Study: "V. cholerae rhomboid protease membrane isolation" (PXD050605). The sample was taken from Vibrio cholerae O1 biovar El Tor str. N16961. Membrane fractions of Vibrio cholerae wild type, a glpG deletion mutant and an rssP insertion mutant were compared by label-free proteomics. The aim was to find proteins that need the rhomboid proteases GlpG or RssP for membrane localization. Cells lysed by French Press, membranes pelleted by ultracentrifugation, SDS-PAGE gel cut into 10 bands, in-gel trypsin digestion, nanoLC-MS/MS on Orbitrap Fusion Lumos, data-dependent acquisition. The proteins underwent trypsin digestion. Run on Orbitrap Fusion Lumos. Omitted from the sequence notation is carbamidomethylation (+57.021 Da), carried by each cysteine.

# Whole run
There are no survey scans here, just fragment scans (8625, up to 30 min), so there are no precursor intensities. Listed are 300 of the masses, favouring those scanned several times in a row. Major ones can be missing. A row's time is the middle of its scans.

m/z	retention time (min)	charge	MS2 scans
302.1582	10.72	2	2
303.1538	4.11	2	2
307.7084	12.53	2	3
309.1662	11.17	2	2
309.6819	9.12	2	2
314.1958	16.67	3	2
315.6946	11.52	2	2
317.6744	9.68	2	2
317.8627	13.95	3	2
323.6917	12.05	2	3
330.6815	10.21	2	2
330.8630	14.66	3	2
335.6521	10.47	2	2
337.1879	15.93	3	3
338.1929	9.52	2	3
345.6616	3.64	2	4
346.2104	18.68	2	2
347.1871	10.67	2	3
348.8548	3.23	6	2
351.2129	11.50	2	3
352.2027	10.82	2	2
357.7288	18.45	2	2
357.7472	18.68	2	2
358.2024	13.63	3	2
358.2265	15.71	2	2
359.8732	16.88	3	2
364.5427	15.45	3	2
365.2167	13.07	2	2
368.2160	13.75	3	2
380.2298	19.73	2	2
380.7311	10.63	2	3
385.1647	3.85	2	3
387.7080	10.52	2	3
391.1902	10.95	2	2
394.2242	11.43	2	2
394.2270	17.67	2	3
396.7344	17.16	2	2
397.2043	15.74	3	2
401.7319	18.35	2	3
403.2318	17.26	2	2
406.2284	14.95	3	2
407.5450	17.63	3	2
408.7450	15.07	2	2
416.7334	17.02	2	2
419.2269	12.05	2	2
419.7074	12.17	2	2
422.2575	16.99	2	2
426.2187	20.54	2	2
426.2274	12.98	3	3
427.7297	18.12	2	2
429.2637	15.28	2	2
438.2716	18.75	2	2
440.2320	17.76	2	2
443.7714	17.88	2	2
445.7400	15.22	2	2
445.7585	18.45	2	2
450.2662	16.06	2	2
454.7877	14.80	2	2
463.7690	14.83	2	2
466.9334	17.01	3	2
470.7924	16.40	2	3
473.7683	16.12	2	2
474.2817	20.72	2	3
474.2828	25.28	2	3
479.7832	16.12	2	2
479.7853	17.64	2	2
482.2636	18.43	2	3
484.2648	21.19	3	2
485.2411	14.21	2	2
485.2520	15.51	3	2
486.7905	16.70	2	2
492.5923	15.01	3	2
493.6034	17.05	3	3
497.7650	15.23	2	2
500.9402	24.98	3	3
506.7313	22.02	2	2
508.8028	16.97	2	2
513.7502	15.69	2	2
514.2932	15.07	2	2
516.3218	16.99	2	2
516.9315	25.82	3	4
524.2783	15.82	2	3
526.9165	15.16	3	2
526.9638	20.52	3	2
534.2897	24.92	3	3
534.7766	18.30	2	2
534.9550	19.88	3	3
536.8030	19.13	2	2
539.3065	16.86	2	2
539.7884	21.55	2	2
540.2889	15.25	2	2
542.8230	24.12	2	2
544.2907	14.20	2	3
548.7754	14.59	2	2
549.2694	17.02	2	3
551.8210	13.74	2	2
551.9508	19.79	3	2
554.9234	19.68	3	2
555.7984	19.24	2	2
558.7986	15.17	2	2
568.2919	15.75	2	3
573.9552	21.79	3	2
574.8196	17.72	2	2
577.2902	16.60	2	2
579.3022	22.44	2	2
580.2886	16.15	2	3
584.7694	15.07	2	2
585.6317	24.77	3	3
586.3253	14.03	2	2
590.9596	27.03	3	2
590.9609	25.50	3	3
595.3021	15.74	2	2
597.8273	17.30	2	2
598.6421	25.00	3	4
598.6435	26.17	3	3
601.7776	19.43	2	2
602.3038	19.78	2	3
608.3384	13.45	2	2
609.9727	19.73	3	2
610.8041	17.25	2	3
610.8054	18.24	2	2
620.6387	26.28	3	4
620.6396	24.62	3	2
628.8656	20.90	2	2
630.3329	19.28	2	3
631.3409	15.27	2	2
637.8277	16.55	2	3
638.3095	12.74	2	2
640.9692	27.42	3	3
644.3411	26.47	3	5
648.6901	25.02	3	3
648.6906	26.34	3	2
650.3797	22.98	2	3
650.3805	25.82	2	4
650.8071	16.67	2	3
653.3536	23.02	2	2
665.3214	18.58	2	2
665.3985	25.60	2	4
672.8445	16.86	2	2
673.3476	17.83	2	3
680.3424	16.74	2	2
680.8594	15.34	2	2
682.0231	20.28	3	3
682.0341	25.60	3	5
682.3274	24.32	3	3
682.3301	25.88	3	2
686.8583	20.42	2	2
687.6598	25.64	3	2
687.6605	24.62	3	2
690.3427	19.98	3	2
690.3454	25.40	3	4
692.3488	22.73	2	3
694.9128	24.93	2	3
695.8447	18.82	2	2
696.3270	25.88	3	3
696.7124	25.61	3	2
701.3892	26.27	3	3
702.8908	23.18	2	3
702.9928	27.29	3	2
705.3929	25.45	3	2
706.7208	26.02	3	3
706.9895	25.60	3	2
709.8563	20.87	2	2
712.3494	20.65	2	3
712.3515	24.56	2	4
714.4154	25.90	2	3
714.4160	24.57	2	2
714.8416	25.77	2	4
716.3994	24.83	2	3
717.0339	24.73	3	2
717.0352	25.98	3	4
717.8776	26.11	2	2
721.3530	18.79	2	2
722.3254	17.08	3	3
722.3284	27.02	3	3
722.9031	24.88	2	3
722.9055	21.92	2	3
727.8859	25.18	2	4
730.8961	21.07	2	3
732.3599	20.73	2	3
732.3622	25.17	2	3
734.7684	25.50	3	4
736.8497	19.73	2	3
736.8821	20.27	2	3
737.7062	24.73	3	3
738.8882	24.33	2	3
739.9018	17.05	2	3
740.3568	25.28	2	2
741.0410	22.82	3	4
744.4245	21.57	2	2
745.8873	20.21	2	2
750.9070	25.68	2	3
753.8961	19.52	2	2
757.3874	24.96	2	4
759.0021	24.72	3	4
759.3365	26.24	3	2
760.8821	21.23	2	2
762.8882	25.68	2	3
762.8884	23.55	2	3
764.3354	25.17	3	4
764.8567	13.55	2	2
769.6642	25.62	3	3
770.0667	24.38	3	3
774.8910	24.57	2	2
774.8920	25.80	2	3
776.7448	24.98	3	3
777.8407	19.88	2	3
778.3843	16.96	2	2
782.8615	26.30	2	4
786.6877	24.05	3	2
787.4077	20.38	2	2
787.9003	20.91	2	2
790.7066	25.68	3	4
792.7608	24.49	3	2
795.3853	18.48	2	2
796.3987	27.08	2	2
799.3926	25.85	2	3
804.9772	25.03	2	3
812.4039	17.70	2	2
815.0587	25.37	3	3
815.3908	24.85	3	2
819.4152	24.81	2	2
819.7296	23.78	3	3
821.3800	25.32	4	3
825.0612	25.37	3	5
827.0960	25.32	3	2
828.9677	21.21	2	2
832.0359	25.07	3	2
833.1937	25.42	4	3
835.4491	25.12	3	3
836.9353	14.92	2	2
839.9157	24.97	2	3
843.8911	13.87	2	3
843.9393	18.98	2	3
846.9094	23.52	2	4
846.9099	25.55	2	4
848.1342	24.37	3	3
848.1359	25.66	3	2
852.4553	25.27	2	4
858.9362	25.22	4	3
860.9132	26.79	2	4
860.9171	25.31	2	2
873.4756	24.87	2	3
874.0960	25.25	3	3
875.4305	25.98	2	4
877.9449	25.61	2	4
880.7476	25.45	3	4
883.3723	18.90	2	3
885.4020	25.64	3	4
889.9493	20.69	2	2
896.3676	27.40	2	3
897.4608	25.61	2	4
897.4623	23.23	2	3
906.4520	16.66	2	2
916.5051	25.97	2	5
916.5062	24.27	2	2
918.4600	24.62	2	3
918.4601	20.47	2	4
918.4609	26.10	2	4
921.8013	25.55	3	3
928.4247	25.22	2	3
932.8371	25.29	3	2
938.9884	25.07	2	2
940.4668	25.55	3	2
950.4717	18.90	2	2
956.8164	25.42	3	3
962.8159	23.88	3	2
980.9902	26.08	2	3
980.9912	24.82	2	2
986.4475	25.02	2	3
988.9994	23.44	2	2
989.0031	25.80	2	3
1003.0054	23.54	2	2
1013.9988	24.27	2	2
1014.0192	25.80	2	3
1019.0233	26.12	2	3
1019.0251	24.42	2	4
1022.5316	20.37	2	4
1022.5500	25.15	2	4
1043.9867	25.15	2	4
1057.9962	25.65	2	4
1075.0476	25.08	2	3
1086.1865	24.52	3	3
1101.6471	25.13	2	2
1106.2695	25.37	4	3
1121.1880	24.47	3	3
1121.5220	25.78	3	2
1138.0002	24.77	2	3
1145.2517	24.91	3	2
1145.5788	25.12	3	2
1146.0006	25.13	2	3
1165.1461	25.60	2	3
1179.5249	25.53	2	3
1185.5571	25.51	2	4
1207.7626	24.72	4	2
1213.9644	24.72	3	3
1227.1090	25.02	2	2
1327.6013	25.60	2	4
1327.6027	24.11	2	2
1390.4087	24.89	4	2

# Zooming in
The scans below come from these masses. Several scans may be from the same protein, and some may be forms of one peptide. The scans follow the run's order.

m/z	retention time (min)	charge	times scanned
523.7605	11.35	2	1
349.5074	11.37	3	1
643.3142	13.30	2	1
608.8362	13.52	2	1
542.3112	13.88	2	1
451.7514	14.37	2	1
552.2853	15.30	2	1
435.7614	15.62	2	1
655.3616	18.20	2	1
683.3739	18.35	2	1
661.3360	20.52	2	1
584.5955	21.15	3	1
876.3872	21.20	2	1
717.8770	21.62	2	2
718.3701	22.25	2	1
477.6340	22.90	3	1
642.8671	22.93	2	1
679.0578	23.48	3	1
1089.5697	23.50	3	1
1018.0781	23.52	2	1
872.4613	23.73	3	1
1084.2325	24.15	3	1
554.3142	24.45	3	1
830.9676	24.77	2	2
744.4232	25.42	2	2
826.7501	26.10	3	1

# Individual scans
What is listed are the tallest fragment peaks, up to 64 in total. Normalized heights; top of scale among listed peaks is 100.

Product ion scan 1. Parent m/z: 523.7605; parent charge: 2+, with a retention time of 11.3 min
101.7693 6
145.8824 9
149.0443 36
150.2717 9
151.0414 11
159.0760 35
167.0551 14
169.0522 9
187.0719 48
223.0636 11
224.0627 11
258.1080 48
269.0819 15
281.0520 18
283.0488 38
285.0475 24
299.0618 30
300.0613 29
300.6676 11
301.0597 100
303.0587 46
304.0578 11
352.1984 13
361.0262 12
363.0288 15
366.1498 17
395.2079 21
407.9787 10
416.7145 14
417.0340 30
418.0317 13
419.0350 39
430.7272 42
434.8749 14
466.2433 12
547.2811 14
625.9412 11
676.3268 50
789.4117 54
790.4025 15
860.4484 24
Fragment annotation: 547.2811 = y4; 676.3268 = y5 +E; 789.4117 = y6 +L; 395.2079 = y6(2+); 860.4484 = y7 +A; 430.7272 = y7(2+); 466.2433 = y8(2+) +A; 187.0719 = b2 +DA; 258.1080 = b3 +A; 159.0760 = a2
Shortlist:
  DAALEDKER (confident, 99%)

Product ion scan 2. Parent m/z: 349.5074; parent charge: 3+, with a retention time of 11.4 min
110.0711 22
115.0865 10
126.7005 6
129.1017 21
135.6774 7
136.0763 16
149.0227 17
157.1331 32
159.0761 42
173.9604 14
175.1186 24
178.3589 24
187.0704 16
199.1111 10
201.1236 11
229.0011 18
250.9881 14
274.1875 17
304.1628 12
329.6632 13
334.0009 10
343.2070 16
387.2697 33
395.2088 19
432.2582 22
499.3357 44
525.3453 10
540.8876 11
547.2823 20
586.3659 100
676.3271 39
The same neutral mass as scan 1, at another charge and at about the same time. The peaks in common include that scan's b2, y4, y5 and y6(2+).
Fragment annotation: 175.1186 = y1 +R; 304.1628 = y2 +E; 432.2582 = y3 +K; 547.2823 = y4 +D; 676.3271 = y5 +E; 395.2088 = y6(2+) +L; 187.0704 = b2 +DA; 329.6632 = y5-H2O(2+); 159.0761 = a2
Shortlist:
  DAALEDKER (confident, 99%)

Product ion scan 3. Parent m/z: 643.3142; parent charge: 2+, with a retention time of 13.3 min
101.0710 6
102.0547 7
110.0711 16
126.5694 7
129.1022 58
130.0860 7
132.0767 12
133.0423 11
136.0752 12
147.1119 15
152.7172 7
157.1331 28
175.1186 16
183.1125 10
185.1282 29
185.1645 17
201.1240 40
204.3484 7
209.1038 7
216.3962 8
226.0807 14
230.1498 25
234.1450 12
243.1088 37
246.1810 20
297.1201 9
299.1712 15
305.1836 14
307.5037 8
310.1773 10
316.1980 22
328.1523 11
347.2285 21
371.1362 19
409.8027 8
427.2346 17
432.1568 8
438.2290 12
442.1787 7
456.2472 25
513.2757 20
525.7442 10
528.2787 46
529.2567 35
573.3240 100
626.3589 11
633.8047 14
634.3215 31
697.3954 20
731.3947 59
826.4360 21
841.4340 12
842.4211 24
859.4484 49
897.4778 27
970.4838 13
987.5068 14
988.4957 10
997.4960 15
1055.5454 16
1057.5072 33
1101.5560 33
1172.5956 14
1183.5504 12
Fragment annotation: 147.1119 = y1 +K; 234.1450 = y2 +S; 305.1836 = y3 +A; 513.2757 = y5 +HA; 626.3589 = y6 +I; 697.3954 = y7 +A; 826.4360 = y8 +E; 897.4778 = y9 +A; 1057.5072 = y10 +C; 529.2567 = y10(2+); 129.1022 = y1-H2O; 130.0860 = y1-NH3; 371.1362 = b3-H2O; 442.1787 = b4-H2O; 102.0547 = a1; 201.1240 = a2; 110.0711 = immonium H; 133.0423 = immonium C(cam)
Shortlist:
  EVCAEAIHAASK (confident, 99%)

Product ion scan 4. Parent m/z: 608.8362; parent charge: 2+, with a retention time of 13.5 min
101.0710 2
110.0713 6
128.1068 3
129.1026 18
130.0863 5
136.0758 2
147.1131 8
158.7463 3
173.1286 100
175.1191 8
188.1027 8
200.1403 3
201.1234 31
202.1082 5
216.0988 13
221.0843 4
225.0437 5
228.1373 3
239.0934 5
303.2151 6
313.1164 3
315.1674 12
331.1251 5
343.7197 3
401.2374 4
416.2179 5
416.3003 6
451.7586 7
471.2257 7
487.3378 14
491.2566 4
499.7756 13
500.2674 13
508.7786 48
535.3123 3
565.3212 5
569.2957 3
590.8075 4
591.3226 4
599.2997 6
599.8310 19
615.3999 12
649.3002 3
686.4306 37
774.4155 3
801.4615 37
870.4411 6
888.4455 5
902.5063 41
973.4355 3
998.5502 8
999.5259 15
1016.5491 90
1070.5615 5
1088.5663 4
Fragment annotation: 147.1131 = y1 +K; 303.2151 = y2 +R; 416.3003 = y3 +L; 487.3378 = y4 +A; 615.3999 = y5 +Q; 686.4306 = y6 +A; 343.7197 = y6(2+); 801.4615 = y7 +D; 401.2374 = y7(2+); 902.5063 = y8 +T; 451.7586 = y8(2+); 1016.5491 = y9 +N; 508.7786 = y9(2+); 565.3212 = y10(2+) +I; 201.1234 = b2 +SI; 315.1674 = b3 +N; 416.2179 = b4 +T; 1070.5615 = b10; 129.1026 = y1-H2O; 130.0863 = y1-NH3; 998.5502 = y9-H2O; 999.5259 = y9-NH3; 499.7756 = y9-H2O(2+); 500.2674 = y9-NH3(2+); 173.1286 = a2; 599.8310 = precursor-H2O(2+); 188.1027 = int. NT-CO; 200.1403 = int. IN-CO; 216.0988 = int. NT; 228.1373 = int. IN; 313.1164 = int. NTD-H2O; 331.1251 = int. NTD; 101.0710 = immonium Q
Shortlist:
  SINTDAQALRK (confident, 99%)

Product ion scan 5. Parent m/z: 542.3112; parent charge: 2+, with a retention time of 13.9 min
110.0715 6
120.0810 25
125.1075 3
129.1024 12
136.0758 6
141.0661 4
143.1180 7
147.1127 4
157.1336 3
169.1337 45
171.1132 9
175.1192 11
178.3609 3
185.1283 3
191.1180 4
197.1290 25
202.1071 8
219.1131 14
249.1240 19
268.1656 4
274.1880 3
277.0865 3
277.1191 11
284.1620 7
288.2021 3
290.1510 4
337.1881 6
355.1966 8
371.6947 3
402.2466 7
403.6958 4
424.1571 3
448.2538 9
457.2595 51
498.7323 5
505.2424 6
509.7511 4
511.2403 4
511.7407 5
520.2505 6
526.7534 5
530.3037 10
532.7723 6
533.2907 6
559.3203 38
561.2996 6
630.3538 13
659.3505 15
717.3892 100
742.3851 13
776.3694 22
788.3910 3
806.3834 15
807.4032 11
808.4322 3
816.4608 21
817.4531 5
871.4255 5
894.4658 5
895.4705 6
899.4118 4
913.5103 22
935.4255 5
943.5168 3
Fragment annotation: 175.1192 = y1 +R; 559.3203 = y5; 630.3538 = y6 +A; 717.3892 = y7 +S; 816.4608 = y8 +V; 913.5103 = y9 +P; 457.2595 = y9(2+); 171.1132 = b2 +VA; 268.1656 = b3 +P; 448.2538 = y9-H2O(2+); 143.1180 = a2; 169.1337 = int. PV-CO; 197.1290 = int. PV; 284.1620 = int. PVS; 355.1966 = int. APVS
Shortlist:
  VAPVSAPVTSR (confident, 99%)

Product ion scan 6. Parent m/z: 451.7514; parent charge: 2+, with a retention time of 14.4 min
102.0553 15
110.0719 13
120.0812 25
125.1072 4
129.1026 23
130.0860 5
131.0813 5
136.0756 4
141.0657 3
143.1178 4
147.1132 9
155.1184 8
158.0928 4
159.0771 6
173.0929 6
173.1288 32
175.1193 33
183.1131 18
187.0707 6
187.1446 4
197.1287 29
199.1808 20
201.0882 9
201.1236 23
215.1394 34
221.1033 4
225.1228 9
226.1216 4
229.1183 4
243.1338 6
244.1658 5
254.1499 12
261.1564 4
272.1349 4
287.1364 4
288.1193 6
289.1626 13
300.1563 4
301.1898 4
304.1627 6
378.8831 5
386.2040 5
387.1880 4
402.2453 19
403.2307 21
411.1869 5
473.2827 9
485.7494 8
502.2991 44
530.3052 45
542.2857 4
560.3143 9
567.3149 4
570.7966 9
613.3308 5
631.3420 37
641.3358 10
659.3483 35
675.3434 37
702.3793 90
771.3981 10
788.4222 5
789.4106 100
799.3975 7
Fragment annotation: 175.1193 = y1 +R; 304.1627 = y2 +E; 403.2307 = y3 +V; 502.2991 = y4 +V; 631.3420 = y5 +E; 702.3793 = y6 +A; 789.4106 = y7 +S; 201.1236 = b2 +LS; 158.0928 = y1-NH3; 287.1364 = y2-NH3; 386.2040 = y3-NH3; 613.3308 = y5-H2O; 771.3981 = y7-H2O; 183.1131 = b2-H2O; 254.1499 = b3-H2O; 173.1288 = a2; 244.1658 = a3; 131.0813 = int. SA-CO; 141.0657 = int. SA-H2O; 159.0771 = int. SA; 173.0929 = int. AE-CO; 201.0882 = int. AE; 229.1183 = int. EV; 288.1193 = int. SAE; 300.1563 = int. AEV; 387.1880 = int. SAEV; 102.0553 = immonium E
Shortlist:
  LSAEVVER (confident, 99%)

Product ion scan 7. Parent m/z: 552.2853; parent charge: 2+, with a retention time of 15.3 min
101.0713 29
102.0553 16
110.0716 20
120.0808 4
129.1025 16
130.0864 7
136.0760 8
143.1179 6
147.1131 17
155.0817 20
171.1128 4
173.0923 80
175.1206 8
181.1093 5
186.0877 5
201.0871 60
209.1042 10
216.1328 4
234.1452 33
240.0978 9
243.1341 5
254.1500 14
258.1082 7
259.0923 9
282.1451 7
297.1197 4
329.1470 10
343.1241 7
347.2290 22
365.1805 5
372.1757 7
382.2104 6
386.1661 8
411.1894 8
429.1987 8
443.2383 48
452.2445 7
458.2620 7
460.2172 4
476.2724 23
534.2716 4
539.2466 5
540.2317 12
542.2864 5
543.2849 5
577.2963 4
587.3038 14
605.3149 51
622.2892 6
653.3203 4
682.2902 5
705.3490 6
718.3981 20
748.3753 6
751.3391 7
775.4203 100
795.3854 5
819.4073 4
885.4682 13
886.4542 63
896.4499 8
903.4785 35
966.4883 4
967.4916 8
Fragment annotation: 147.1131 = y1 +K; 234.1452 = y2 +S; 347.2290 = y3 +L; 476.2724 = y4 +E; 605.3149 = y5 +E; 718.3981 = y6 +I; 775.4203 = y7 +G; 903.4785 = y8 +Q; 452.2445 = y8(2+); 201.0871 = b2 +AE; 329.1470 = b3 +Q; 386.1661 = b4 +G; 129.1025 = y1-H2O; 130.0864 = y1-NH3; 216.1328 = y2-H2O; 458.2620 = y4-H2O; 587.3038 = y5-H2O; 885.4682 = y8-H2O; 886.4542 = y8-NH3; 443.2383 = y8-H2O(2+); 173.0923 = a2; 143.1179 = int. GI-CO; 171.1128 = int. GI; 186.0877 = int. QG; 240.0978 = int. EQ-H2O; 243.1341 = int. IE; 258.1082 = int. EQ; 259.0923 = int. EE; 372.1757 = int. IEE; 429.1987 = int. GIEE; 101.0713 = immonium Q; 102.0553 = immonium E
Shortlist:
  AEQGIEELSK (confident, 99%)

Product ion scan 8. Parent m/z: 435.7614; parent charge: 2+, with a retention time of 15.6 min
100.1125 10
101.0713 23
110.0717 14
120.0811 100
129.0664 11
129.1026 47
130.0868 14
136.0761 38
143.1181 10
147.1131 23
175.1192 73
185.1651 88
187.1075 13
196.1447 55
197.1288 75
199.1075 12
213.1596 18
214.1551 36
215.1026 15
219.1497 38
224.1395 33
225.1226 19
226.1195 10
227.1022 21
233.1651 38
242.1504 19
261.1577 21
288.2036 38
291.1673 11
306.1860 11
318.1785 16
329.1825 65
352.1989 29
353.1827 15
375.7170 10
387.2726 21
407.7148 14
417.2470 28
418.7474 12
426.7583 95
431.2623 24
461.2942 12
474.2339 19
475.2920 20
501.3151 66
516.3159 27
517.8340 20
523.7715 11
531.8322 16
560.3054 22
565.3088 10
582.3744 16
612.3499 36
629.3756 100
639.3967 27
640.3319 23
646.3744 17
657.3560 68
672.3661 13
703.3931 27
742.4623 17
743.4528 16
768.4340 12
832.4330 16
Fragment annotation: 175.1192 = y1 +R; 288.2036 = y2 +L; 387.2726 = y3 +V; 501.3151 = y4 +N; 629.3756 = y5 +Q; 742.4623 = y6 +L; 242.1504 = b2 +QL; 612.3499 = y5-NH3; 224.1395 = b2-H2O; 225.1226 = b2-NH3; 352.1989 = b3-H2O; 353.1827 = b3-NH3; 565.3088 = b5-H2O; 101.0713 = a1; 214.1551 = a2; 426.7583 = precursor-H2O(2+)
Shortlist:
  QLQNVLR (confident, 99%)

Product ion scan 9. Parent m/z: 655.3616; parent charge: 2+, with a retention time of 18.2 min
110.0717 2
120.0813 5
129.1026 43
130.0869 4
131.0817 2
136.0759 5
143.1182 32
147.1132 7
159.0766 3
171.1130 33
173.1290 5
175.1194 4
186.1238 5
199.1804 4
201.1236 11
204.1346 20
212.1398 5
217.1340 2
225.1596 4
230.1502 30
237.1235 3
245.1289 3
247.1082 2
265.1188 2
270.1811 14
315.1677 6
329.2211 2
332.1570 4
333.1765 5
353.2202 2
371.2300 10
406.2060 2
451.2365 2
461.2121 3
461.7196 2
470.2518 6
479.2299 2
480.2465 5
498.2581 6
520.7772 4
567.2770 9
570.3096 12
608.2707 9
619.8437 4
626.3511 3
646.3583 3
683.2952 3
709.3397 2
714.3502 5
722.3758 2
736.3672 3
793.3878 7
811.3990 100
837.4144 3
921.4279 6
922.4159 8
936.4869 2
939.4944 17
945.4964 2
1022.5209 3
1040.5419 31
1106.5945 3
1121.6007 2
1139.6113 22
Fragment annotation: 147.1132 = y1 +K; 204.1346 = y2 +G; 333.1765 = y3 +E; 480.2465 = y4 +F; 567.2770 = y5 +S; 714.3502 = y6 +F; 811.3990 = y7 +P; 406.2060 = y7(2+); 939.4944 = y8 +K; 470.2518 = y8(2+); 1040.5419 = y9 +T; 520.7772 = y9(2+); 1139.6113 = y10 +V; 570.3096 = y10(2+); 619.8437 = y11(2+) +V; 171.1130 = b2 +AV; 270.1811 = b3 +V; 371.2300 = b4 +T; 1106.5945 = b10; 129.1026 = y1-H2O; 130.0869 = y1-NH3; 186.1238 = y2-H2O; 315.1677 = y3-H2O; 793.3878 = y7-H2O; 1121.6007 = y10-H2O; 353.2202 = b4-H2O; 143.1182 = a2; 646.3583 = precursor-H2O(2+); 173.1290 = int. VT-CO; 201.1236 = int. VT; 212.1398 = int. TK-H2O; 217.1340 = int. PF-CO; 230.1502 = int. TK; 245.1289 = int. PF; 329.2211 = int. VTK; 479.2299 = int. PFSF; 608.2707 = int. PFSFE; 120.0813 = immonium F
Shortlist:
  AVVTKPFSFEGK (confident, 99%)

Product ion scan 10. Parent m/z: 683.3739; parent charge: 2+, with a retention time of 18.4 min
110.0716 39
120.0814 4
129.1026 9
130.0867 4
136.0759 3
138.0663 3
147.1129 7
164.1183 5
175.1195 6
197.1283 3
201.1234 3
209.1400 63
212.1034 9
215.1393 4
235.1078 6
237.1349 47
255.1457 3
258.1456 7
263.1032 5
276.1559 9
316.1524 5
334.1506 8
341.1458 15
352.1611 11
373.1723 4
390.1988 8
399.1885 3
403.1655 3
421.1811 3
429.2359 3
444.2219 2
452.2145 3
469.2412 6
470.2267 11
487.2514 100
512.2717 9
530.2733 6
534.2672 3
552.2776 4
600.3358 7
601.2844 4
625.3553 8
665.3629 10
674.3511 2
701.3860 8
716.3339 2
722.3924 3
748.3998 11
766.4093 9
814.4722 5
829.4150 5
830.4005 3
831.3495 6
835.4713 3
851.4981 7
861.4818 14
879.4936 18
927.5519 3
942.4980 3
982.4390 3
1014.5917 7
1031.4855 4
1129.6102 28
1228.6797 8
Fragment annotation: 147.1129 = y1 +K; 276.1559 = y2 +E; 390.1988 = y3 +N; 487.2514 = y4 +P; 600.3358 = y5 +I; 701.3860 = y6 +T; 814.4722 = y7 +I; 927.5519 = y8 +L; 1014.5917 = y9 +S; 1129.6102 = y10 +D; 1228.6797 = y11 +V; 237.1349 = b2 +HV; 352.1611 = b3 +D; 552.2776 = b5 +SL; 665.3629 = b6 +I; 766.4093 = b7 +T; 879.4936 = b8 +I; 129.1026 = y1-H2O; 130.0867 = y1-NH3; 258.1456 = y2-H2O; 373.1723 = y3-NH3; 469.2412 = y4-H2O; 470.2267 = y4-NH3; 334.1506 = b3-H2O; 421.1811 = b4-H2O; 534.2672 = b5-H2O; 748.3998 = b7-H2O; 861.4818 = b8-H2O; 209.1400 = a2; 851.4981 = a8; 197.1283 = int. IT-H2O; 201.1234 = int. SL; 212.1034 = int. PN; 215.1393 = int. IT; 316.1524 = int. DSL; 341.1458 = int. PNE; 429.2359 = int. DSLI; 110.0716 = immonium H
Shortlist:
  HVDSLITIPNEK (confident, 99%)

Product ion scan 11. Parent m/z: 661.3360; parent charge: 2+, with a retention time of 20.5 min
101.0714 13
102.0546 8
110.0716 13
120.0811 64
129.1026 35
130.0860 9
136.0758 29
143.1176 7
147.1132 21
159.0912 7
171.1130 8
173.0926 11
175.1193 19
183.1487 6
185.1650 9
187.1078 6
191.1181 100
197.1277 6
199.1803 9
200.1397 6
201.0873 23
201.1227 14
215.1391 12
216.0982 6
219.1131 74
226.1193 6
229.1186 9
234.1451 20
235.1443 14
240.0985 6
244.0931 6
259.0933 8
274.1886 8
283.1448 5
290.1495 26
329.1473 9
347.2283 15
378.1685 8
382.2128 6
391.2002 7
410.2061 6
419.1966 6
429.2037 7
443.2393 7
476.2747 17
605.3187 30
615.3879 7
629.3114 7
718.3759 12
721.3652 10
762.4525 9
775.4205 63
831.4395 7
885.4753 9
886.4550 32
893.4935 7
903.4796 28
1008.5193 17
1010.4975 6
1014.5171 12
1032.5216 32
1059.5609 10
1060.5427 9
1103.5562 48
Compared with scan 7, this peptide measures about 218.10 Da heavier. Recurring here: that scan's y1, y2, y3, y4, y5, y7 and y8. Moved by the same mass: that scan's b2 to 419.1966 (b4 here).
Fragment annotation: 147.1132 = y1 +K; 234.1451 = y2 +S; 347.2283 = y3 +L; 476.2747 = y4 +E; 605.3187 = y5 +E; 775.4205 = y7 +GI; 903.4796 = y8 +Q; 1032.5216 = y9 +E; 1103.5562 = y10 +A; 219.1131 = b2 +AF; 290.1495 = b3 +A; 419.1966 = b4 +E; 129.1026 = y1-H2O; 130.0860 = y1-NH3; 885.4753 = y8-H2O; 886.4550 = y8-NH3; 443.2393 = y8-H2O(2+); 1014.5171 = y9-H2O; 191.1181 = a2; 391.2002 = a4; 143.1176 = int. GI-CO; 171.1130 = int. GI; 173.0926 = int. AE-CO; 201.0873 = int. AE; 201.1227 = int. LS; 259.0933 = int. EE; 329.1473 = int. AEQ; 101.0714 = immonium Q; 102.0546 = immonium E; 120.0811 = immonium F
Shortlist:
  AFAEQGIEELSK (confident, 99%)

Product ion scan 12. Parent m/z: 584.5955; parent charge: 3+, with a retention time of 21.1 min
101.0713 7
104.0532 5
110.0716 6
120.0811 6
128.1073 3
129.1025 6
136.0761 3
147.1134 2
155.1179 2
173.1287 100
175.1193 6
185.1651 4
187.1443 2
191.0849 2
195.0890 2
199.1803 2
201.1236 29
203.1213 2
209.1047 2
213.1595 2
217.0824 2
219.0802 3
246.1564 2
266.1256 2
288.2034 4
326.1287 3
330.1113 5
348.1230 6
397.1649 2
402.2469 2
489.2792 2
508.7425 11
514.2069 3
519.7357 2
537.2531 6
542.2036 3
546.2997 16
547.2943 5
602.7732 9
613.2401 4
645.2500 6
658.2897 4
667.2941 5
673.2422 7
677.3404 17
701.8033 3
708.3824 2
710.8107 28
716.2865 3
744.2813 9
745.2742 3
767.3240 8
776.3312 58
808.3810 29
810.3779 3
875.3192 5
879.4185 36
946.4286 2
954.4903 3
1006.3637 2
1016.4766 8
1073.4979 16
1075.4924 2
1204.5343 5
Fragment annotation: 175.1193 = y1 +R; 246.1564 = y2 +A; 402.2469 = y4 +GV; 489.2792 = y5 +S; 546.2997 = y6 +G; 677.3404 = y7 +M; 808.3810 = y8 +M; 879.4185 = y9 +A; 1016.4766 = y10 +H; 508.7425 = y10(2+); 1073.4979 = y11 +G; 537.2531 = y11(2+); 1204.5343 = y12 +M; 602.7732 = y12(2+); 667.2941 = y13(2+) +E; 710.8107 = y14(2+) +S; 776.3312 = y15(2+) +M; 201.1236 = b2 +TV; 658.2897 = y13-H2O(2+); 701.8033 = y14-H2O(2+); 767.3240 = y15-H2O(2+); 173.1287 = a2; 191.0849 = int. MS-CO; 195.0890 = int. GH; 209.1047 = int. HA; 217.0824 = int. SE; 219.0802 = int. MS; 266.1256 = int. GHA; 326.1287 = int. MGH; 330.1113 = int. MSE-H2O; 348.1230 = int. MSE; 397.1649 = int. MGHA; 104.0532 = immonium M; 110.0716 = immonium H
Shortlist:
  TVMSEMGHAMMGSGVAR (confident, 99%)

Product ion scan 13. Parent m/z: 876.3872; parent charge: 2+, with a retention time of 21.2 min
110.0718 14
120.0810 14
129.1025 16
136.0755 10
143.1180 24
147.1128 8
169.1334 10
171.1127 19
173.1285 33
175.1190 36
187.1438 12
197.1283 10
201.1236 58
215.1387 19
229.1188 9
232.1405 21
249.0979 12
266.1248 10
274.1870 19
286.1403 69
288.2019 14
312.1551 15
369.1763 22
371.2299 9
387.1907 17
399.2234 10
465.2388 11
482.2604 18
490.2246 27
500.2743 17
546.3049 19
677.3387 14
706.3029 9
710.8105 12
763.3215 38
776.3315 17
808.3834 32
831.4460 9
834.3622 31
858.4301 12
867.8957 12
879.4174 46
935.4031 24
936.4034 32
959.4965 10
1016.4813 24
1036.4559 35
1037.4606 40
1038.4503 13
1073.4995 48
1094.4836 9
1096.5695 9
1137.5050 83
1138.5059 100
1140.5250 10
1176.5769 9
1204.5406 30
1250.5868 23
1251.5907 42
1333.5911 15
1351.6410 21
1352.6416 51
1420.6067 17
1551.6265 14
The same neutral mass as scan 12, at another charge and at about the same time. Shared peaks include scan 12's y7, y8, y9, y10, y11, y12, y14(2+) and y15(2+).
Fragment annotation: 175.1190 = y1 +R; 546.3049 = y6; 677.3387 = y7 +M; 808.3834 = y8 +M; 879.4174 = y9 +A; 1016.4813 = y10 +H; 1073.4995 = y11 +G; 1204.5406 = y12 +M; 1333.5911 = y13 +E; 1420.6067 = y14 +S; 710.8105 = y14(2+); 776.3315 = y15(2+) +M; 201.1236 = b2 +TV; 173.1285 = a2; 266.1248 = int. GHA; 110.0718 = immonium H
Shortlist:
  TVMSEMGHAMMGSGVAR (confident, 99%)
Likely also present: GLDITITTTAGTDEEGR [z=2] - 171.1127 = b2; 232.1405 = y2; 286.1403 = b3; 399.2234 = b4; 490.2246 = y4; 500.2743 = b5; 706.3029 = y6; 763.3215 = y7; 834.3622 = y8; 935.4031 = y9; 1036.4559 = y10; 1137.5050 = y11; 1250.5868 = y12; 1351.6410 = y13

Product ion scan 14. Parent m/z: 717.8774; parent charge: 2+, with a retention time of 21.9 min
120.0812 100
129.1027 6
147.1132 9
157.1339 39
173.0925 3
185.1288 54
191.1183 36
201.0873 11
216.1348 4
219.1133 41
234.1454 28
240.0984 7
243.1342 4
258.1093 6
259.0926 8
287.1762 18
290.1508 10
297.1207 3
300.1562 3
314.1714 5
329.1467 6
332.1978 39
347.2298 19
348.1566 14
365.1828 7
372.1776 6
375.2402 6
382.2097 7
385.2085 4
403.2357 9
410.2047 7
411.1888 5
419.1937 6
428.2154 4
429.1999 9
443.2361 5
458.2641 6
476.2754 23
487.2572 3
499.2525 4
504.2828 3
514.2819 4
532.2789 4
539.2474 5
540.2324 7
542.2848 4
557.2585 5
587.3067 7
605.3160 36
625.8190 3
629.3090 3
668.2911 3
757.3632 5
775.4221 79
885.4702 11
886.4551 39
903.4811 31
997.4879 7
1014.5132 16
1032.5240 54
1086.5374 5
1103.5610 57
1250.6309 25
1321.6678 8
Compared with scan 11, this peptide measures about 113.08 Da heavier. Recurring here: that scan's y2, y3, y4, y5, y7, y8, y9 and y10. Moved by the same mass: scan 11's b2 to 332.1978 (b3 here), b3 to 403.2357 (b4 here), b4 to 532.2789 (b5 here).
Fragment annotation: 147.1132 = y1 +K; 234.1454 = y2 +S; 347.2298 = y3 +L; 476.2754 = y4 +E; 605.3160 = y5 +E; 775.4221 = y7 +GI; 903.4811 = y8 +Q; 1032.5240 = y9 +E; 1103.5610 = y10 +A; 1250.6309 = y11 +F; 625.8190 = y11(2+); 1321.6678 = y12 +A; 185.1288 = b2 +LA; 332.1978 = b3 +F; 403.2357 = b4 +A; 532.2789 = b5 +E; 129.1027 = y1-H2O; 216.1348 = y2-H2O; 458.2641 = y4-H2O; 587.3067 = y5-H2O; 885.4702 = y8-H2O; 886.4551 = y8-NH3; 443.2361 = y8-H2O(2+); 1014.5132 = y9-H2O; 1086.5374 = y10-NH3; 157.1339 = a2; 375.2402 = a4; 504.2828 = a5; 173.0925 = int. AE-CO; 191.1183 = int. AF-CO; 201.0873 = int. AE; 219.1133 = int. AF; 240.0984 = int. EQ-H2O; 243.1342 = int. IE; 258.1093 = int. EQ; 259.0926 = int. EE; 290.1508 = int. AFA; 300.1562 = int. GIE; 329.1467 = int. AEQ; 348.1566 = int. FAE; 372.1776 = int. IEE; 419.1937 = int. AFAE; 428.2154 = int. EQGI; 429.1999 = int. GIEE; 120.0812 = immonium F
Shortlist:
  LAFAEQGIEELSK (confident, 99%)

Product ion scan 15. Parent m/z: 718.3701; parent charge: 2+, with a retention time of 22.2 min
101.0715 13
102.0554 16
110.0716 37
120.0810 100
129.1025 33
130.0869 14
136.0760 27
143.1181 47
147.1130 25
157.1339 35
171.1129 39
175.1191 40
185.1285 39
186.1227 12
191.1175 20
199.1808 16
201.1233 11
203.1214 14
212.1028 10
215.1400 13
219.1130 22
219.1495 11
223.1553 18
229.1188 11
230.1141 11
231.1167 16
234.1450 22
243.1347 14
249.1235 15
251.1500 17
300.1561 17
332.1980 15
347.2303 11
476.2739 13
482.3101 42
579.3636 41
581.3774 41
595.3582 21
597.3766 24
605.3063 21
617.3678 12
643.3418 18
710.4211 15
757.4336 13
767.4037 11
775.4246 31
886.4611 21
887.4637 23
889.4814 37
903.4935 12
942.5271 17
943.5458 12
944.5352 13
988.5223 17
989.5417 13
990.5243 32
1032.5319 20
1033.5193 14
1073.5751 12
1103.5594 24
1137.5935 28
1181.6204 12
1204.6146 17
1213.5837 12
Fragment annotation: 147.1130 = y1 +K; 234.1450 = y2 +S; 347.2303 = y3 +L; 476.2739 = y4 +E; 605.3063 = y5 +E; 775.4246 = y7 +GI; 903.4935 = y8 +Q; 1032.5319 = y9 +E; 1103.5594 = y10 +A; 185.1285 = b2 +LA; 332.1980 = b3 +F; 129.1025 = y1-H2O; 130.0869 = y1-NH3; 886.4611 = y8-NH3; 157.1339 = a2; 300.1561 = int. GIE; 101.0715 = immonium Q; 102.0554 = immonium E; 120.0810 = immonium F; 887.4637 = y8-NH3 isotope
Shortlist:
  LAFAEQGIEELSK with an M+1 precursor (fairly confident, 90%)

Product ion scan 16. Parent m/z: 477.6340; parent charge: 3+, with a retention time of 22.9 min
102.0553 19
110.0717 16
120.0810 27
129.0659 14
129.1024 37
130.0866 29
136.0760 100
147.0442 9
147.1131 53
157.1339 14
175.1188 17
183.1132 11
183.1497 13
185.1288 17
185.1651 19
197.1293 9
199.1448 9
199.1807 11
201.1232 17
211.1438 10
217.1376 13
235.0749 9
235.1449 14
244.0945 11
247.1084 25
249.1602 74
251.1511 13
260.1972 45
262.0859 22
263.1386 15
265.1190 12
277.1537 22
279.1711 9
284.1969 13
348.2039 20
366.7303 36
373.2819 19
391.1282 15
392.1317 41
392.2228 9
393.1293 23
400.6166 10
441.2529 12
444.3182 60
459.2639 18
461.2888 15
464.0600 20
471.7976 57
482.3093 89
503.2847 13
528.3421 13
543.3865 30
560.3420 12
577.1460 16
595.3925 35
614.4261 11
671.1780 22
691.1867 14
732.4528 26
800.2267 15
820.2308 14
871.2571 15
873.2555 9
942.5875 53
Fragment annotation: 175.1188 = y1 +R; 482.3093 = y4 +PPL; 595.3925 = y5 +L; 732.4528 = y6 +H; 366.7303 = y6(2+); 942.5875 = y8 +PL; 471.7976 = y8(2+); 528.3421 = y9(2+) +I; 277.1537 = b2 +LY; 249.1602 = a2; 348.2039 = int. PLH; 461.2888 = int. IPLH; 110.0717 = immonium H; 136.0760 = immonium Y
Shortlist:
  LYVIPLHLPPLR (confident, 99%)

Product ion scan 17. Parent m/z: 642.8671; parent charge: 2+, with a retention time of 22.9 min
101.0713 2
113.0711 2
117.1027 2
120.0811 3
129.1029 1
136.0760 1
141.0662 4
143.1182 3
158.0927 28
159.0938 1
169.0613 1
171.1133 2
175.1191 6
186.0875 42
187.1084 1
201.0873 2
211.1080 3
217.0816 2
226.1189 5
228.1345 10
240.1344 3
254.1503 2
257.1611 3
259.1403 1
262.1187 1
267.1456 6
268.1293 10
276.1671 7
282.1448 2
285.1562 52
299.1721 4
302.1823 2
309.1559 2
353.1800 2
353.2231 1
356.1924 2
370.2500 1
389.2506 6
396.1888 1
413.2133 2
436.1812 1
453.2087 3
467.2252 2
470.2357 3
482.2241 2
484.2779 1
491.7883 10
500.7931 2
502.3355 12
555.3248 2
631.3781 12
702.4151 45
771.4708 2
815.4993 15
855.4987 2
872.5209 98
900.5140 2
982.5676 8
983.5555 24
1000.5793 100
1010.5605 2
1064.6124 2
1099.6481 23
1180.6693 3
Fragment annotation: 175.1191 = y1 +R; 276.1671 = y2 +T; 389.2506 = y3 +I; 502.3355 = y4 +L; 631.3781 = y5 +E; 702.4151 = y6 +A; 815.4993 = y7 +I; 872.5209 = y8 +G; 1000.5793 = y9 +Q; 500.7931 = y9(2+); 1099.6481 = y10 +V; 186.0875 = b2 +NA; 285.1562 = b3 +V; 413.2133 = b4 +Q; 470.2357 = b5 +G; 259.1403 = y2-NH3; 855.4987 = y8-NH3; 982.5676 = y9-H2O; 983.5555 = y9-NH3; 491.7883 = y9-H2O(2+); 169.0613 = b2-NH3; 267.1456 = b3-H2O; 268.1293 = b3-NH3; 396.1888 = b4-NH3; 453.2087 = b5-NH3; 158.0927 = a2; 257.1611 = a3; 143.1182 = int. AV-CO; 171.1133 = int. AV; 201.0873 = int. AE; 228.1345 = int. VQ; 299.1721 = int. AVQ; 356.1924 = int. AVQG; 101.0713 = immonium Q
Shortlist:
  NAVQGIAELITR (confident, 99%)

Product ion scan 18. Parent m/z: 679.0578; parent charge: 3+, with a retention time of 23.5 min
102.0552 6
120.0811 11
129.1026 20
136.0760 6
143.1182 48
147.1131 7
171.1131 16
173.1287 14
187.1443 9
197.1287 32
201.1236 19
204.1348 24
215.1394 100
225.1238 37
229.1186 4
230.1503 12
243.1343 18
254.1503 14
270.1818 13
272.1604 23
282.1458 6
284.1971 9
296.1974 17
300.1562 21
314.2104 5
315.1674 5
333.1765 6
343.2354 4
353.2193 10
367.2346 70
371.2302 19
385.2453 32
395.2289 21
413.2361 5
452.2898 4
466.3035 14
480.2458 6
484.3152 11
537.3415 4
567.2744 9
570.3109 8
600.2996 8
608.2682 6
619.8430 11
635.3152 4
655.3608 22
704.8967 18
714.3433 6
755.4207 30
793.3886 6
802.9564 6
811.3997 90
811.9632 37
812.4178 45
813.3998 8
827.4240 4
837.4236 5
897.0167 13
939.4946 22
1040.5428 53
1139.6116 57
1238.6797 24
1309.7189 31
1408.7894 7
Against scan 9, the neutral mass is about 725.44 Da heavier. Shared peaks include that scan's y5, y6, y7, y8, y9, y10, y10(2+) and y11(2+).
Fragment annotation: 147.1131 = y1 +K; 204.1348 = y2 +G; 333.1765 = y3 +E; 480.2458 = y4 +F; 567.2744 = y5 +S; 714.3433 = y6 +F; 811.3997 = y7 +P; 939.4946 = y8 +K; 1040.5428 = y9 +T; 1139.6116 = y10 +V; 570.3109 = y10(2+); 1238.6797 = y11 +V; 619.8430 = y11(2+); 1309.7189 = y12 +A; 655.3608 = y12(2+); 1408.7894 = y13 +V; 704.8967 = y13(2+); 755.4207 = y14(2+) +T; 811.9632 = y15(2+) +L; 897.0167 = y17(2+) +GI; 243.1343 = b2 +EL; 300.1562 = b3 +G; 413.2361 = b4 +I; 129.1026 = y1-H2O; 315.1674 = y3-H2O; 793.3886 = y7-H2O; 802.9564 = y15-H2O(2+); 225.1238 = b2-H2O; 282.1458 = b3-H2O; 395.2289 = b4-H2O; 102.0552 = a1; 215.1394 = a2; 272.1604 = a3; 385.2453 = a4; 143.1182 = int. LG-CO; 171.1131 = int. LG; 173.1287 = int. TV-CO; 201.1236 = int. TV; 230.1503 = int. TK; 270.1818 = int. VAV; 284.1971 = int. LGI; 296.1974 = int. LTV-H2O; 314.2104 = int. LTV; 371.2302 = int. TVAV; 608.2682 = int. PFSFE; 120.0811 = immonium F
Shortlist:
  ELGILTVAVVTKPFSFEGK (fairly confident, 90%)

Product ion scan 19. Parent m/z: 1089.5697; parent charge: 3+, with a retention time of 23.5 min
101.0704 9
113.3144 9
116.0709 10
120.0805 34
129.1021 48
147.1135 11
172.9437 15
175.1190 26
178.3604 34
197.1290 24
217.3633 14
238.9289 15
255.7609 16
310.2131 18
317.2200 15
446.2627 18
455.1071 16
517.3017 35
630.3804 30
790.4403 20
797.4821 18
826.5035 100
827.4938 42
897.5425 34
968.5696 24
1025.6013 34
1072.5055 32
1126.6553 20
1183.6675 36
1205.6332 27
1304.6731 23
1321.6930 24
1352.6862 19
Fragment annotation: 147.1135 = y1 +K; 317.2200 = y3 +VA; 446.2627 = y4 +E; 517.3017 = y5 +A; 630.3804 = y6 +I; 826.5035 = y8 +PV; 897.5425 = y9 +A; 968.5696 = y10 +A; 1025.6013 = y11 +G; 1126.6553 = y12 +T; 1183.6675 = y13 +G; 1205.6332 = b11; 1352.6862 = b12 +F; 129.1021 = y1-H2O; 197.1290 = int. PV; 310.2131 = int. PVI; 120.0805 = immonium F
Shortlist:
  IKEFLTGADMVFIAAGM(+15.99)GGGTGTGAAPVIAEVAK (fairly confident, 90%)

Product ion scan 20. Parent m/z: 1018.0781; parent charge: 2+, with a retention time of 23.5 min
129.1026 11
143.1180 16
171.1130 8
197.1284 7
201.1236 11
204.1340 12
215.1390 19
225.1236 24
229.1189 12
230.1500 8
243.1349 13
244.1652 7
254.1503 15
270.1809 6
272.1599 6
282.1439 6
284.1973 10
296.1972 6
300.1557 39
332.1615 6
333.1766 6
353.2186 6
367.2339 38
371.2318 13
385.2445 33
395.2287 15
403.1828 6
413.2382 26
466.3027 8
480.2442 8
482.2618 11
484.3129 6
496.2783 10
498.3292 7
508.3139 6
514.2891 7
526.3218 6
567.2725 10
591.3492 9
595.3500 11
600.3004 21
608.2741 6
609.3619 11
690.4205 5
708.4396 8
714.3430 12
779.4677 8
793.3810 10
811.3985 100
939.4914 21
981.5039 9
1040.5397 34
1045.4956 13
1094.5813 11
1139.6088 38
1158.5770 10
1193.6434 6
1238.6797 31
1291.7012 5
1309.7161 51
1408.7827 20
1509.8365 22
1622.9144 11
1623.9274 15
The same neutral mass as scan 18, in a different charge state and at about the same time. The peaks in common include that scan's y6, y7, y8, y9, y10, y11, y12 and y13.
Fragment annotation: 204.1340 = y2 +GK; 333.1766 = y3 +E; 480.2442 = y4 +F; 567.2725 = y5 +S; 714.3430 = y6 +F; 811.3985 = y7 +P; 939.4914 = y8 +K; 1040.5397 = y9 +T; 1139.6088 = y10 +V; 1238.6797 = y11 +V; 1309.7161 = y12 +A; 1408.7827 = y13 +V; 1509.8365 = y14 +T; 1622.9144 = y15 +L; 243.1349 = b2 +EL; 300.1557 = b3 +G; 413.2382 = b4 +I; 526.3218 = b5 +L; 129.1026 = y1-H2O; 793.3810 = y7-H2O; 1291.7012 = y12-H2O; 225.1236 = b2-H2O; 282.1439 = b3-H2O; 395.2287 = b4-H2O; 508.3139 = b5-H2O; 609.3619 = b6-H2O; 779.4677 = b8-H2O; 215.1390 = a2; 272.1599 = a3; 385.2445 = a4; 498.3292 = a5; 143.1180 = int. LG-CO; 171.1130 = int. LG; 201.1236 = int. TV; 230.1500 = int. TK; 270.1809 = int. VAV; 284.1973 = int. LGI; 332.1615 = int. PFS; 371.2318 = int. TVAV; 608.2741 = int. PFSFE; 1623.9274 = y15 isotope
Shortlist:
  ELGILTVAVVTKPFSFEGK (confident, 99%)
Likely also present: VESSLDFVIAM(+15.99)LNPDGSPK [z=2] - 229.1189 = b2; 244.1652 = y2; 403.1828 = b4; 600.3004 = y6; 1045.4956 = y10; 1158.5770 = y11

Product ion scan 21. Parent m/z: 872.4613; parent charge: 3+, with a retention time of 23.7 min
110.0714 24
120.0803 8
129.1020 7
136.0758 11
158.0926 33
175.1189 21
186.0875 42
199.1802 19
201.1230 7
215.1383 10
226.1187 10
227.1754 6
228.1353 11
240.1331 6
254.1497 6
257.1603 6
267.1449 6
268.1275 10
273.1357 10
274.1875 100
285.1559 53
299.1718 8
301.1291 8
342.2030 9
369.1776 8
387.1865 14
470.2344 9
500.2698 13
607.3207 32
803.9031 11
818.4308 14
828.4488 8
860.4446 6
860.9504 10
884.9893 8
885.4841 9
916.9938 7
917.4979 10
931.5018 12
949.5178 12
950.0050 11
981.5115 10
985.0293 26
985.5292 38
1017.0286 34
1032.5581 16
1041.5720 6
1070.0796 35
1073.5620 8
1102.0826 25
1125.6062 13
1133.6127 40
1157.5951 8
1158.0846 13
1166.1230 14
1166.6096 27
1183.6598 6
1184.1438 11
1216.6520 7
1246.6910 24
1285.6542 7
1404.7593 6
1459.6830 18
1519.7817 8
Against scan 17, this peptide measures about 1330.64 Da heavier. Shared peaks include that scan's b2, b3, b5 and y1.
Fragment annotation: 175.1189 = y1 +R; 274.1875 = y2 +V; 607.3207 = y5 +FAD; 803.9031 = y14(2+); 860.4446 = y15(2+) +I; 916.9938 = y16(2+) +L; 981.5115 = y17(2+) +E; 1017.0286 = y18(2+) +A; 1073.5620 = y19(2+) +I; 1102.0826 = y20(2+) +G; 186.0875 = b2 +NA; 285.1559 = b3 +V; 470.2344 = b5 +QG; 1285.6542 = y12-CH4SO; 828.4488 = y15-CH4SO(2+); 884.9893 = y16-CH4SO(2+); 985.0293 = y18-CH4SO(2+); 1041.5720 = y19-CH4SO(2+); 1070.0796 = y20-CH4SO(2+); 1157.5951 = y21-NH3(2+); 267.1449 = b3-H2O; 268.1275 = b3-NH3; 158.0926 = a2; 257.1603 = a3; 199.1802 = int. LI-CO; 215.1383 = int. IT; 227.1754 = int. LI; 228.1353 = int. VQ; 299.1718 = int. AVQ; 120.0803 = immonium F; 860.9504 = y15(2+) isotope; 885.4841 = y16-CH4SO(2+) isotope; 917.4979 = y16(2+) isotope; 985.5292 = y18-CH4SO(2+) isotope
Shortlist:
  NAVQGIAELITRPGM(+15.99)INVDFADVR (confident, 98%)

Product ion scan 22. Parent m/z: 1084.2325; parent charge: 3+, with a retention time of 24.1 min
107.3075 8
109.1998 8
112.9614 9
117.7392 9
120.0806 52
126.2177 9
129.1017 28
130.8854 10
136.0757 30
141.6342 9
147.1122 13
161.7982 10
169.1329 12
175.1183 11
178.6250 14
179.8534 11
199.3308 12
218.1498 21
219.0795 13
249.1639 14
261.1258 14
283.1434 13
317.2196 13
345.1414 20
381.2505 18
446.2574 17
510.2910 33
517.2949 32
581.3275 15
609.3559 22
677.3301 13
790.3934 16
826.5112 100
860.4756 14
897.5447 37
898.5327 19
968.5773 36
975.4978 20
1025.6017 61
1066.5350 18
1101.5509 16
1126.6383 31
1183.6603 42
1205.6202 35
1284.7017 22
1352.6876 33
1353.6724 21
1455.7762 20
Relative to scan 19, the neutral mass is about 16.01 Da lighter. The peaks in common include scan 19's y4, y5, y8, y9, y10, y11, y12 and y13.
Fragment annotation: 147.1122 = y1 +K; 218.1498 = y2 +A; 317.2196 = y3 +V; 446.2574 = y4 +E; 517.2949 = y5 +A; 826.5112 = y8 +PVI; 897.5447 = y9 +A; 968.5773 = y10 +A; 1025.6017 = y11 +G; 1126.6383 = y12 +T; 1183.6603 = y13 +G; 1284.7017 = y14 +T; 1455.7762 = y17 +GGG; 860.4756 = b8; 975.4978 = b9 +D; 1205.6202 = b11 +MV; 1352.6876 = b12 +F; 129.1017 = y1-H2O; 345.1414 = int. TGAD; 381.2505 = int. APVI; 510.2910 = int. PVIAE; 609.3559 = int. PVIAEV; 120.0806 = immonium F
Shortlist:
  IKEFLTGADMVFIAAGMGGGTGTGAAPVIAEVAK (confident, 99%)

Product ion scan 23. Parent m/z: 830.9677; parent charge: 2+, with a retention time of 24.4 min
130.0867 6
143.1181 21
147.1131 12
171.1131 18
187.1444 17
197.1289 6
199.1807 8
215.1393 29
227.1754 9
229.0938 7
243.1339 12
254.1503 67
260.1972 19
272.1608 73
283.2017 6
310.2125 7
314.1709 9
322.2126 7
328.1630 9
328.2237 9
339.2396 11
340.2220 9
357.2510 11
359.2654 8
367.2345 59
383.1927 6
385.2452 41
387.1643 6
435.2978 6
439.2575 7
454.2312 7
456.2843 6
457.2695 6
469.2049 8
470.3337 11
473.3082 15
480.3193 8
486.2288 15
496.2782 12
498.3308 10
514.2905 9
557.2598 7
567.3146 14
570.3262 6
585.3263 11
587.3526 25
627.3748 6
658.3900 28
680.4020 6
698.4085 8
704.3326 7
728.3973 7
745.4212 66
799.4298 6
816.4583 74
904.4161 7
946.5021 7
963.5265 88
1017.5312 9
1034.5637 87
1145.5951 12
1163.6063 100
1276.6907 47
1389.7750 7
Fragment annotation: 147.1131 = y1 +K; 260.1972 = y2 +L; 359.2654 = y3 +V; 473.3082 = y4 +N; 587.3526 = y5 +N; 658.3900 = y6 +A; 745.4212 = y7 +S; 816.4583 = y8 +A; 963.5265 = y9 +F; 1034.5637 = y10 +A; 1163.6063 = y11 +E; 1276.6907 = y12 +L; 1389.7750 = y13 +L; 171.1131 = b2 +GI; 272.1608 = b3 +T; 385.2452 = b4 +L; 498.3308 = b5 +L; 627.3748 = b6 +E; 698.4085 = b7 +A; 130.0867 = y1-NH3; 456.2843 = y4-NH3; 570.3262 = y5-NH3; 728.3973 = y7-NH3; 799.4298 = y8-NH3; 946.5021 = y9-NH3; 1017.5312 = y10-NH3; 1145.5951 = y11-H2O; 254.1503 = b3-H2O; 367.2345 = b4-H2O; 480.3193 = b5-H2O; 680.4020 = b7-H2O; 143.1181 = a2; 357.2510 = a4; 470.3337 = a5; 187.1444 = int. IT-CO; 197.1289 = int. IT-H2O; 199.1807 = int. LL-CO; 215.1393 = int. IT; 227.1754 = int. LL; 229.0938 = int. NN; 243.1339 = int. LE; 310.2125 = int. ITL-H2O; 314.1709 = int. LEA; 328.1630 = int. NNV; 328.2237 = int. ITL; 387.1643 = int. SANN; 457.2695 = int. TLLE
Shortlist:
  GITLLEAFASANNVLK (confident, 99%)

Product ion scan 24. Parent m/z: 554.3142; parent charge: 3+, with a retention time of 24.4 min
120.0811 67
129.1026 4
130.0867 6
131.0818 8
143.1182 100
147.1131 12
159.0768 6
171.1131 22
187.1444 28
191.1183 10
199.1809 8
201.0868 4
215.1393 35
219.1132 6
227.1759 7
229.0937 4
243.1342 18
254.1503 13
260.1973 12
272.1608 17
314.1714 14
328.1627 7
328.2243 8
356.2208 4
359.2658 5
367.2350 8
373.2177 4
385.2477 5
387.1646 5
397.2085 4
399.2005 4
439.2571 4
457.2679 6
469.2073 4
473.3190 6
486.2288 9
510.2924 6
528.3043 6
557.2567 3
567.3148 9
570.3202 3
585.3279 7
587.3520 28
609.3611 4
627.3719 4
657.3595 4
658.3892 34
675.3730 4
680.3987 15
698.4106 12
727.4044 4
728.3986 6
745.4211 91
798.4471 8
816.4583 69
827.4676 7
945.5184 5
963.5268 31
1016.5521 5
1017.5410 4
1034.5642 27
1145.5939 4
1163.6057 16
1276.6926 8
Same neutral mass as scan 23, at another charge and at about the same time. Recurring here: that scan's y5, y6, y7, y8, y9, y10, y11 and y12.
Fragment annotation: 147.1131 = y1 +K; 260.1973 = y2 +L; 359.2658 = y3 +V; 587.3520 = y5 +NN; 658.3892 = y6 +A; 745.4211 = y7 +S; 373.2177 = y7(2+); 816.4583 = y8 +A; 963.5268 = y9 +F; 1034.5642 = y10 +A; 1163.6057 = y11 +E; 1276.6926 = y12 +L; 171.1131 = b2 +GI; 272.1608 = b3 +T; 385.2477 = b4 +L; 627.3719 = b6 +LE; 698.4106 = b7 +A; 129.1026 = y1-H2O; 130.0867 = y1-NH3; 570.3202 = y5-NH3; 727.4044 = y7-H2O; 728.3986 = y7-NH3; 798.4471 = y8-H2O; 945.5184 = y9-H2O; 1016.5521 = y10-H2O; 1017.5410 = y10-NH3; 1145.5939 = y11-H2O; 254.1503 = b3-H2O; 367.2350 = b4-H2O; 609.3611 = b6-H2O; 680.3987 = b7-H2O; 827.4676 = b8-H2O; 143.1182 = a2; 131.0818 = int. AS-CO; 159.0768 = int. AS; 187.1444 = int. IT-CO; 191.1183 = int. AF-CO; 199.1809 = int. LL-CO; 201.0868 = int. EA; 215.1393 = int. IT; 219.1132 = int. AF; 227.1759 = int. LL; 229.0937 = int. NN; 243.1342 = int. LE; 314.1714 = int. LEA; 328.1627 = int. NNV; 328.2243 = int. ITL; 356.2208 = int. LLE; 387.1646 = int. SANN; 399.2005 = int. ANNV; 457.2679 = int. TLLE; 120.0811 = immonium F
Shortlist:
  GITLLEAFASANNVLK (confident, 99%)

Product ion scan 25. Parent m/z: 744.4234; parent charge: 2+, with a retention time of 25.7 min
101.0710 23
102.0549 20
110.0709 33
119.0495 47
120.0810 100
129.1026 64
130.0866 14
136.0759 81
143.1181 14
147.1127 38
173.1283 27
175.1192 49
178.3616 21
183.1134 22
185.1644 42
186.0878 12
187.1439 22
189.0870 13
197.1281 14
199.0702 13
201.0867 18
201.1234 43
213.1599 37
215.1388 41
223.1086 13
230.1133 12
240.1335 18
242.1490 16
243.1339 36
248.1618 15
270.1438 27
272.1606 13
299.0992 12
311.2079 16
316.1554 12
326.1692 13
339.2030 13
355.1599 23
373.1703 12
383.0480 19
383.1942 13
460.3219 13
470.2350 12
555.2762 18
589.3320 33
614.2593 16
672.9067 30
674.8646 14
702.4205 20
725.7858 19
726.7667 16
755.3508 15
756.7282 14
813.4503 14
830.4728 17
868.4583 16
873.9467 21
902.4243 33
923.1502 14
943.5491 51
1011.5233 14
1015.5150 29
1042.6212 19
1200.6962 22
Fragment annotation: 147.1127 = y1 +K; 248.1618 = y2 +T; 589.3320 = y6; 702.4205 = y7 +I; 830.4728 = y8 +Q; 943.5491 = y9 +I; 1042.6212 = y10 +V; 1200.6962 = y12 +GT; 189.0870 = b2 +TS; 129.1026 = y1-H2O; 130.0866 = y1-NH3; 813.4503 = y8-NH3; 270.1438 = b3-H2O; 101.0710 = immonium Q
Shortlist:
  TSVGTVIQIGGNITK (confident, 99%)

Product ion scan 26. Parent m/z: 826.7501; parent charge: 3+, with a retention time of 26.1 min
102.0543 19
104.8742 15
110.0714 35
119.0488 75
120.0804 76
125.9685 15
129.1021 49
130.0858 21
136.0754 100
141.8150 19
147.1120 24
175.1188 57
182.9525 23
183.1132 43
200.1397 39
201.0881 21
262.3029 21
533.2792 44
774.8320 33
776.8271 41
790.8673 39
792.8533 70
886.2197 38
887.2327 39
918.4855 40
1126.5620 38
Fragment annotation: no ion series assigned
Shortlist: unidentified

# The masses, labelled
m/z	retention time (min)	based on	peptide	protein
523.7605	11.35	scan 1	DAALEDKER	ftsZ
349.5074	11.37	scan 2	DAALEDKER	ftsZ
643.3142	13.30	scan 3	EVCAEAIHAASK	luxO
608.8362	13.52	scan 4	SINTDAQALRK	ftsZ
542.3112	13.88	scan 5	VAPVSAPVTSR	ftsZ
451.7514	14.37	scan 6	LSAEVVER	luxO
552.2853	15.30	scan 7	AEQGIEELSK	ftsZ
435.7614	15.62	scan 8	QLQNVLR	luxO
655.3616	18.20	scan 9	AVVTKPFSFEGK	ftsZ
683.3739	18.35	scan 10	HVDSLITIPNEK	ftsZ
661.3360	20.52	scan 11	AFAEQGIEELSK	ftsZ
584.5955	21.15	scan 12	TVMSEMGHAMMGSGVAR	ftsZ
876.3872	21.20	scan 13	TVMSEMGHAMMGSGVAR	ftsZ
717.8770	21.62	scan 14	LAFAEQGIEELSK	ftsZ
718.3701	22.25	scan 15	LAFAEQGIEELSK with an M+1 precursor	ftsZ
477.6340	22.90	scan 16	LYVIPLHLPPLR	luxO
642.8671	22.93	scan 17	NAVQGIAELITR	ftsZ
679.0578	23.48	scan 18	ELGILTVAVVTKPFSFEGK	ftsZ
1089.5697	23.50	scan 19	IKEFLTGADMVFIAAGM(+15.99)GGGTGTGAAPVIAEVAK	ftsZ
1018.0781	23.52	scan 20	ELGILTVAVVTKPFSFEGK	ftsZ
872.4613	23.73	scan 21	NAVQGIAELITRPGM(+15.99)INVDFADVR	ftsZ
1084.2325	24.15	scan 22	IKEFLTGADMVFIAAGMGGGTGTGAAPVIAEVAK	ftsZ
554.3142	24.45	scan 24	GITLLEAFASANNVLK	ftsZ
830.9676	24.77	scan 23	GITLLEAFASANNVLK	ftsZ
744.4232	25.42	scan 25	TSVGTVIQIGGNITK	ftsZ
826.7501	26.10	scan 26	no label	-

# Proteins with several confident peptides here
- Scans 1, 2, 4, 5, 7, 9, 10, 11, 12, 13, 14, 15, 17, 18, 19, 20, 21, 22, 23, 24 and 25: 15 peptides of Cell division protein FtsZ (ftsZ, Q9KPH1). These scans cover residues 42-67, 80-141, 144-168, 176-232 and 334-344 of its 398 residues.
- Scans 3, 6, 8 and 16: 4 peptides of Regulatory protein LuxO (luxO, Q9KT84). These scans cover residues 167-178, 293-304, 332-339 and 351-357 of its 455 residues.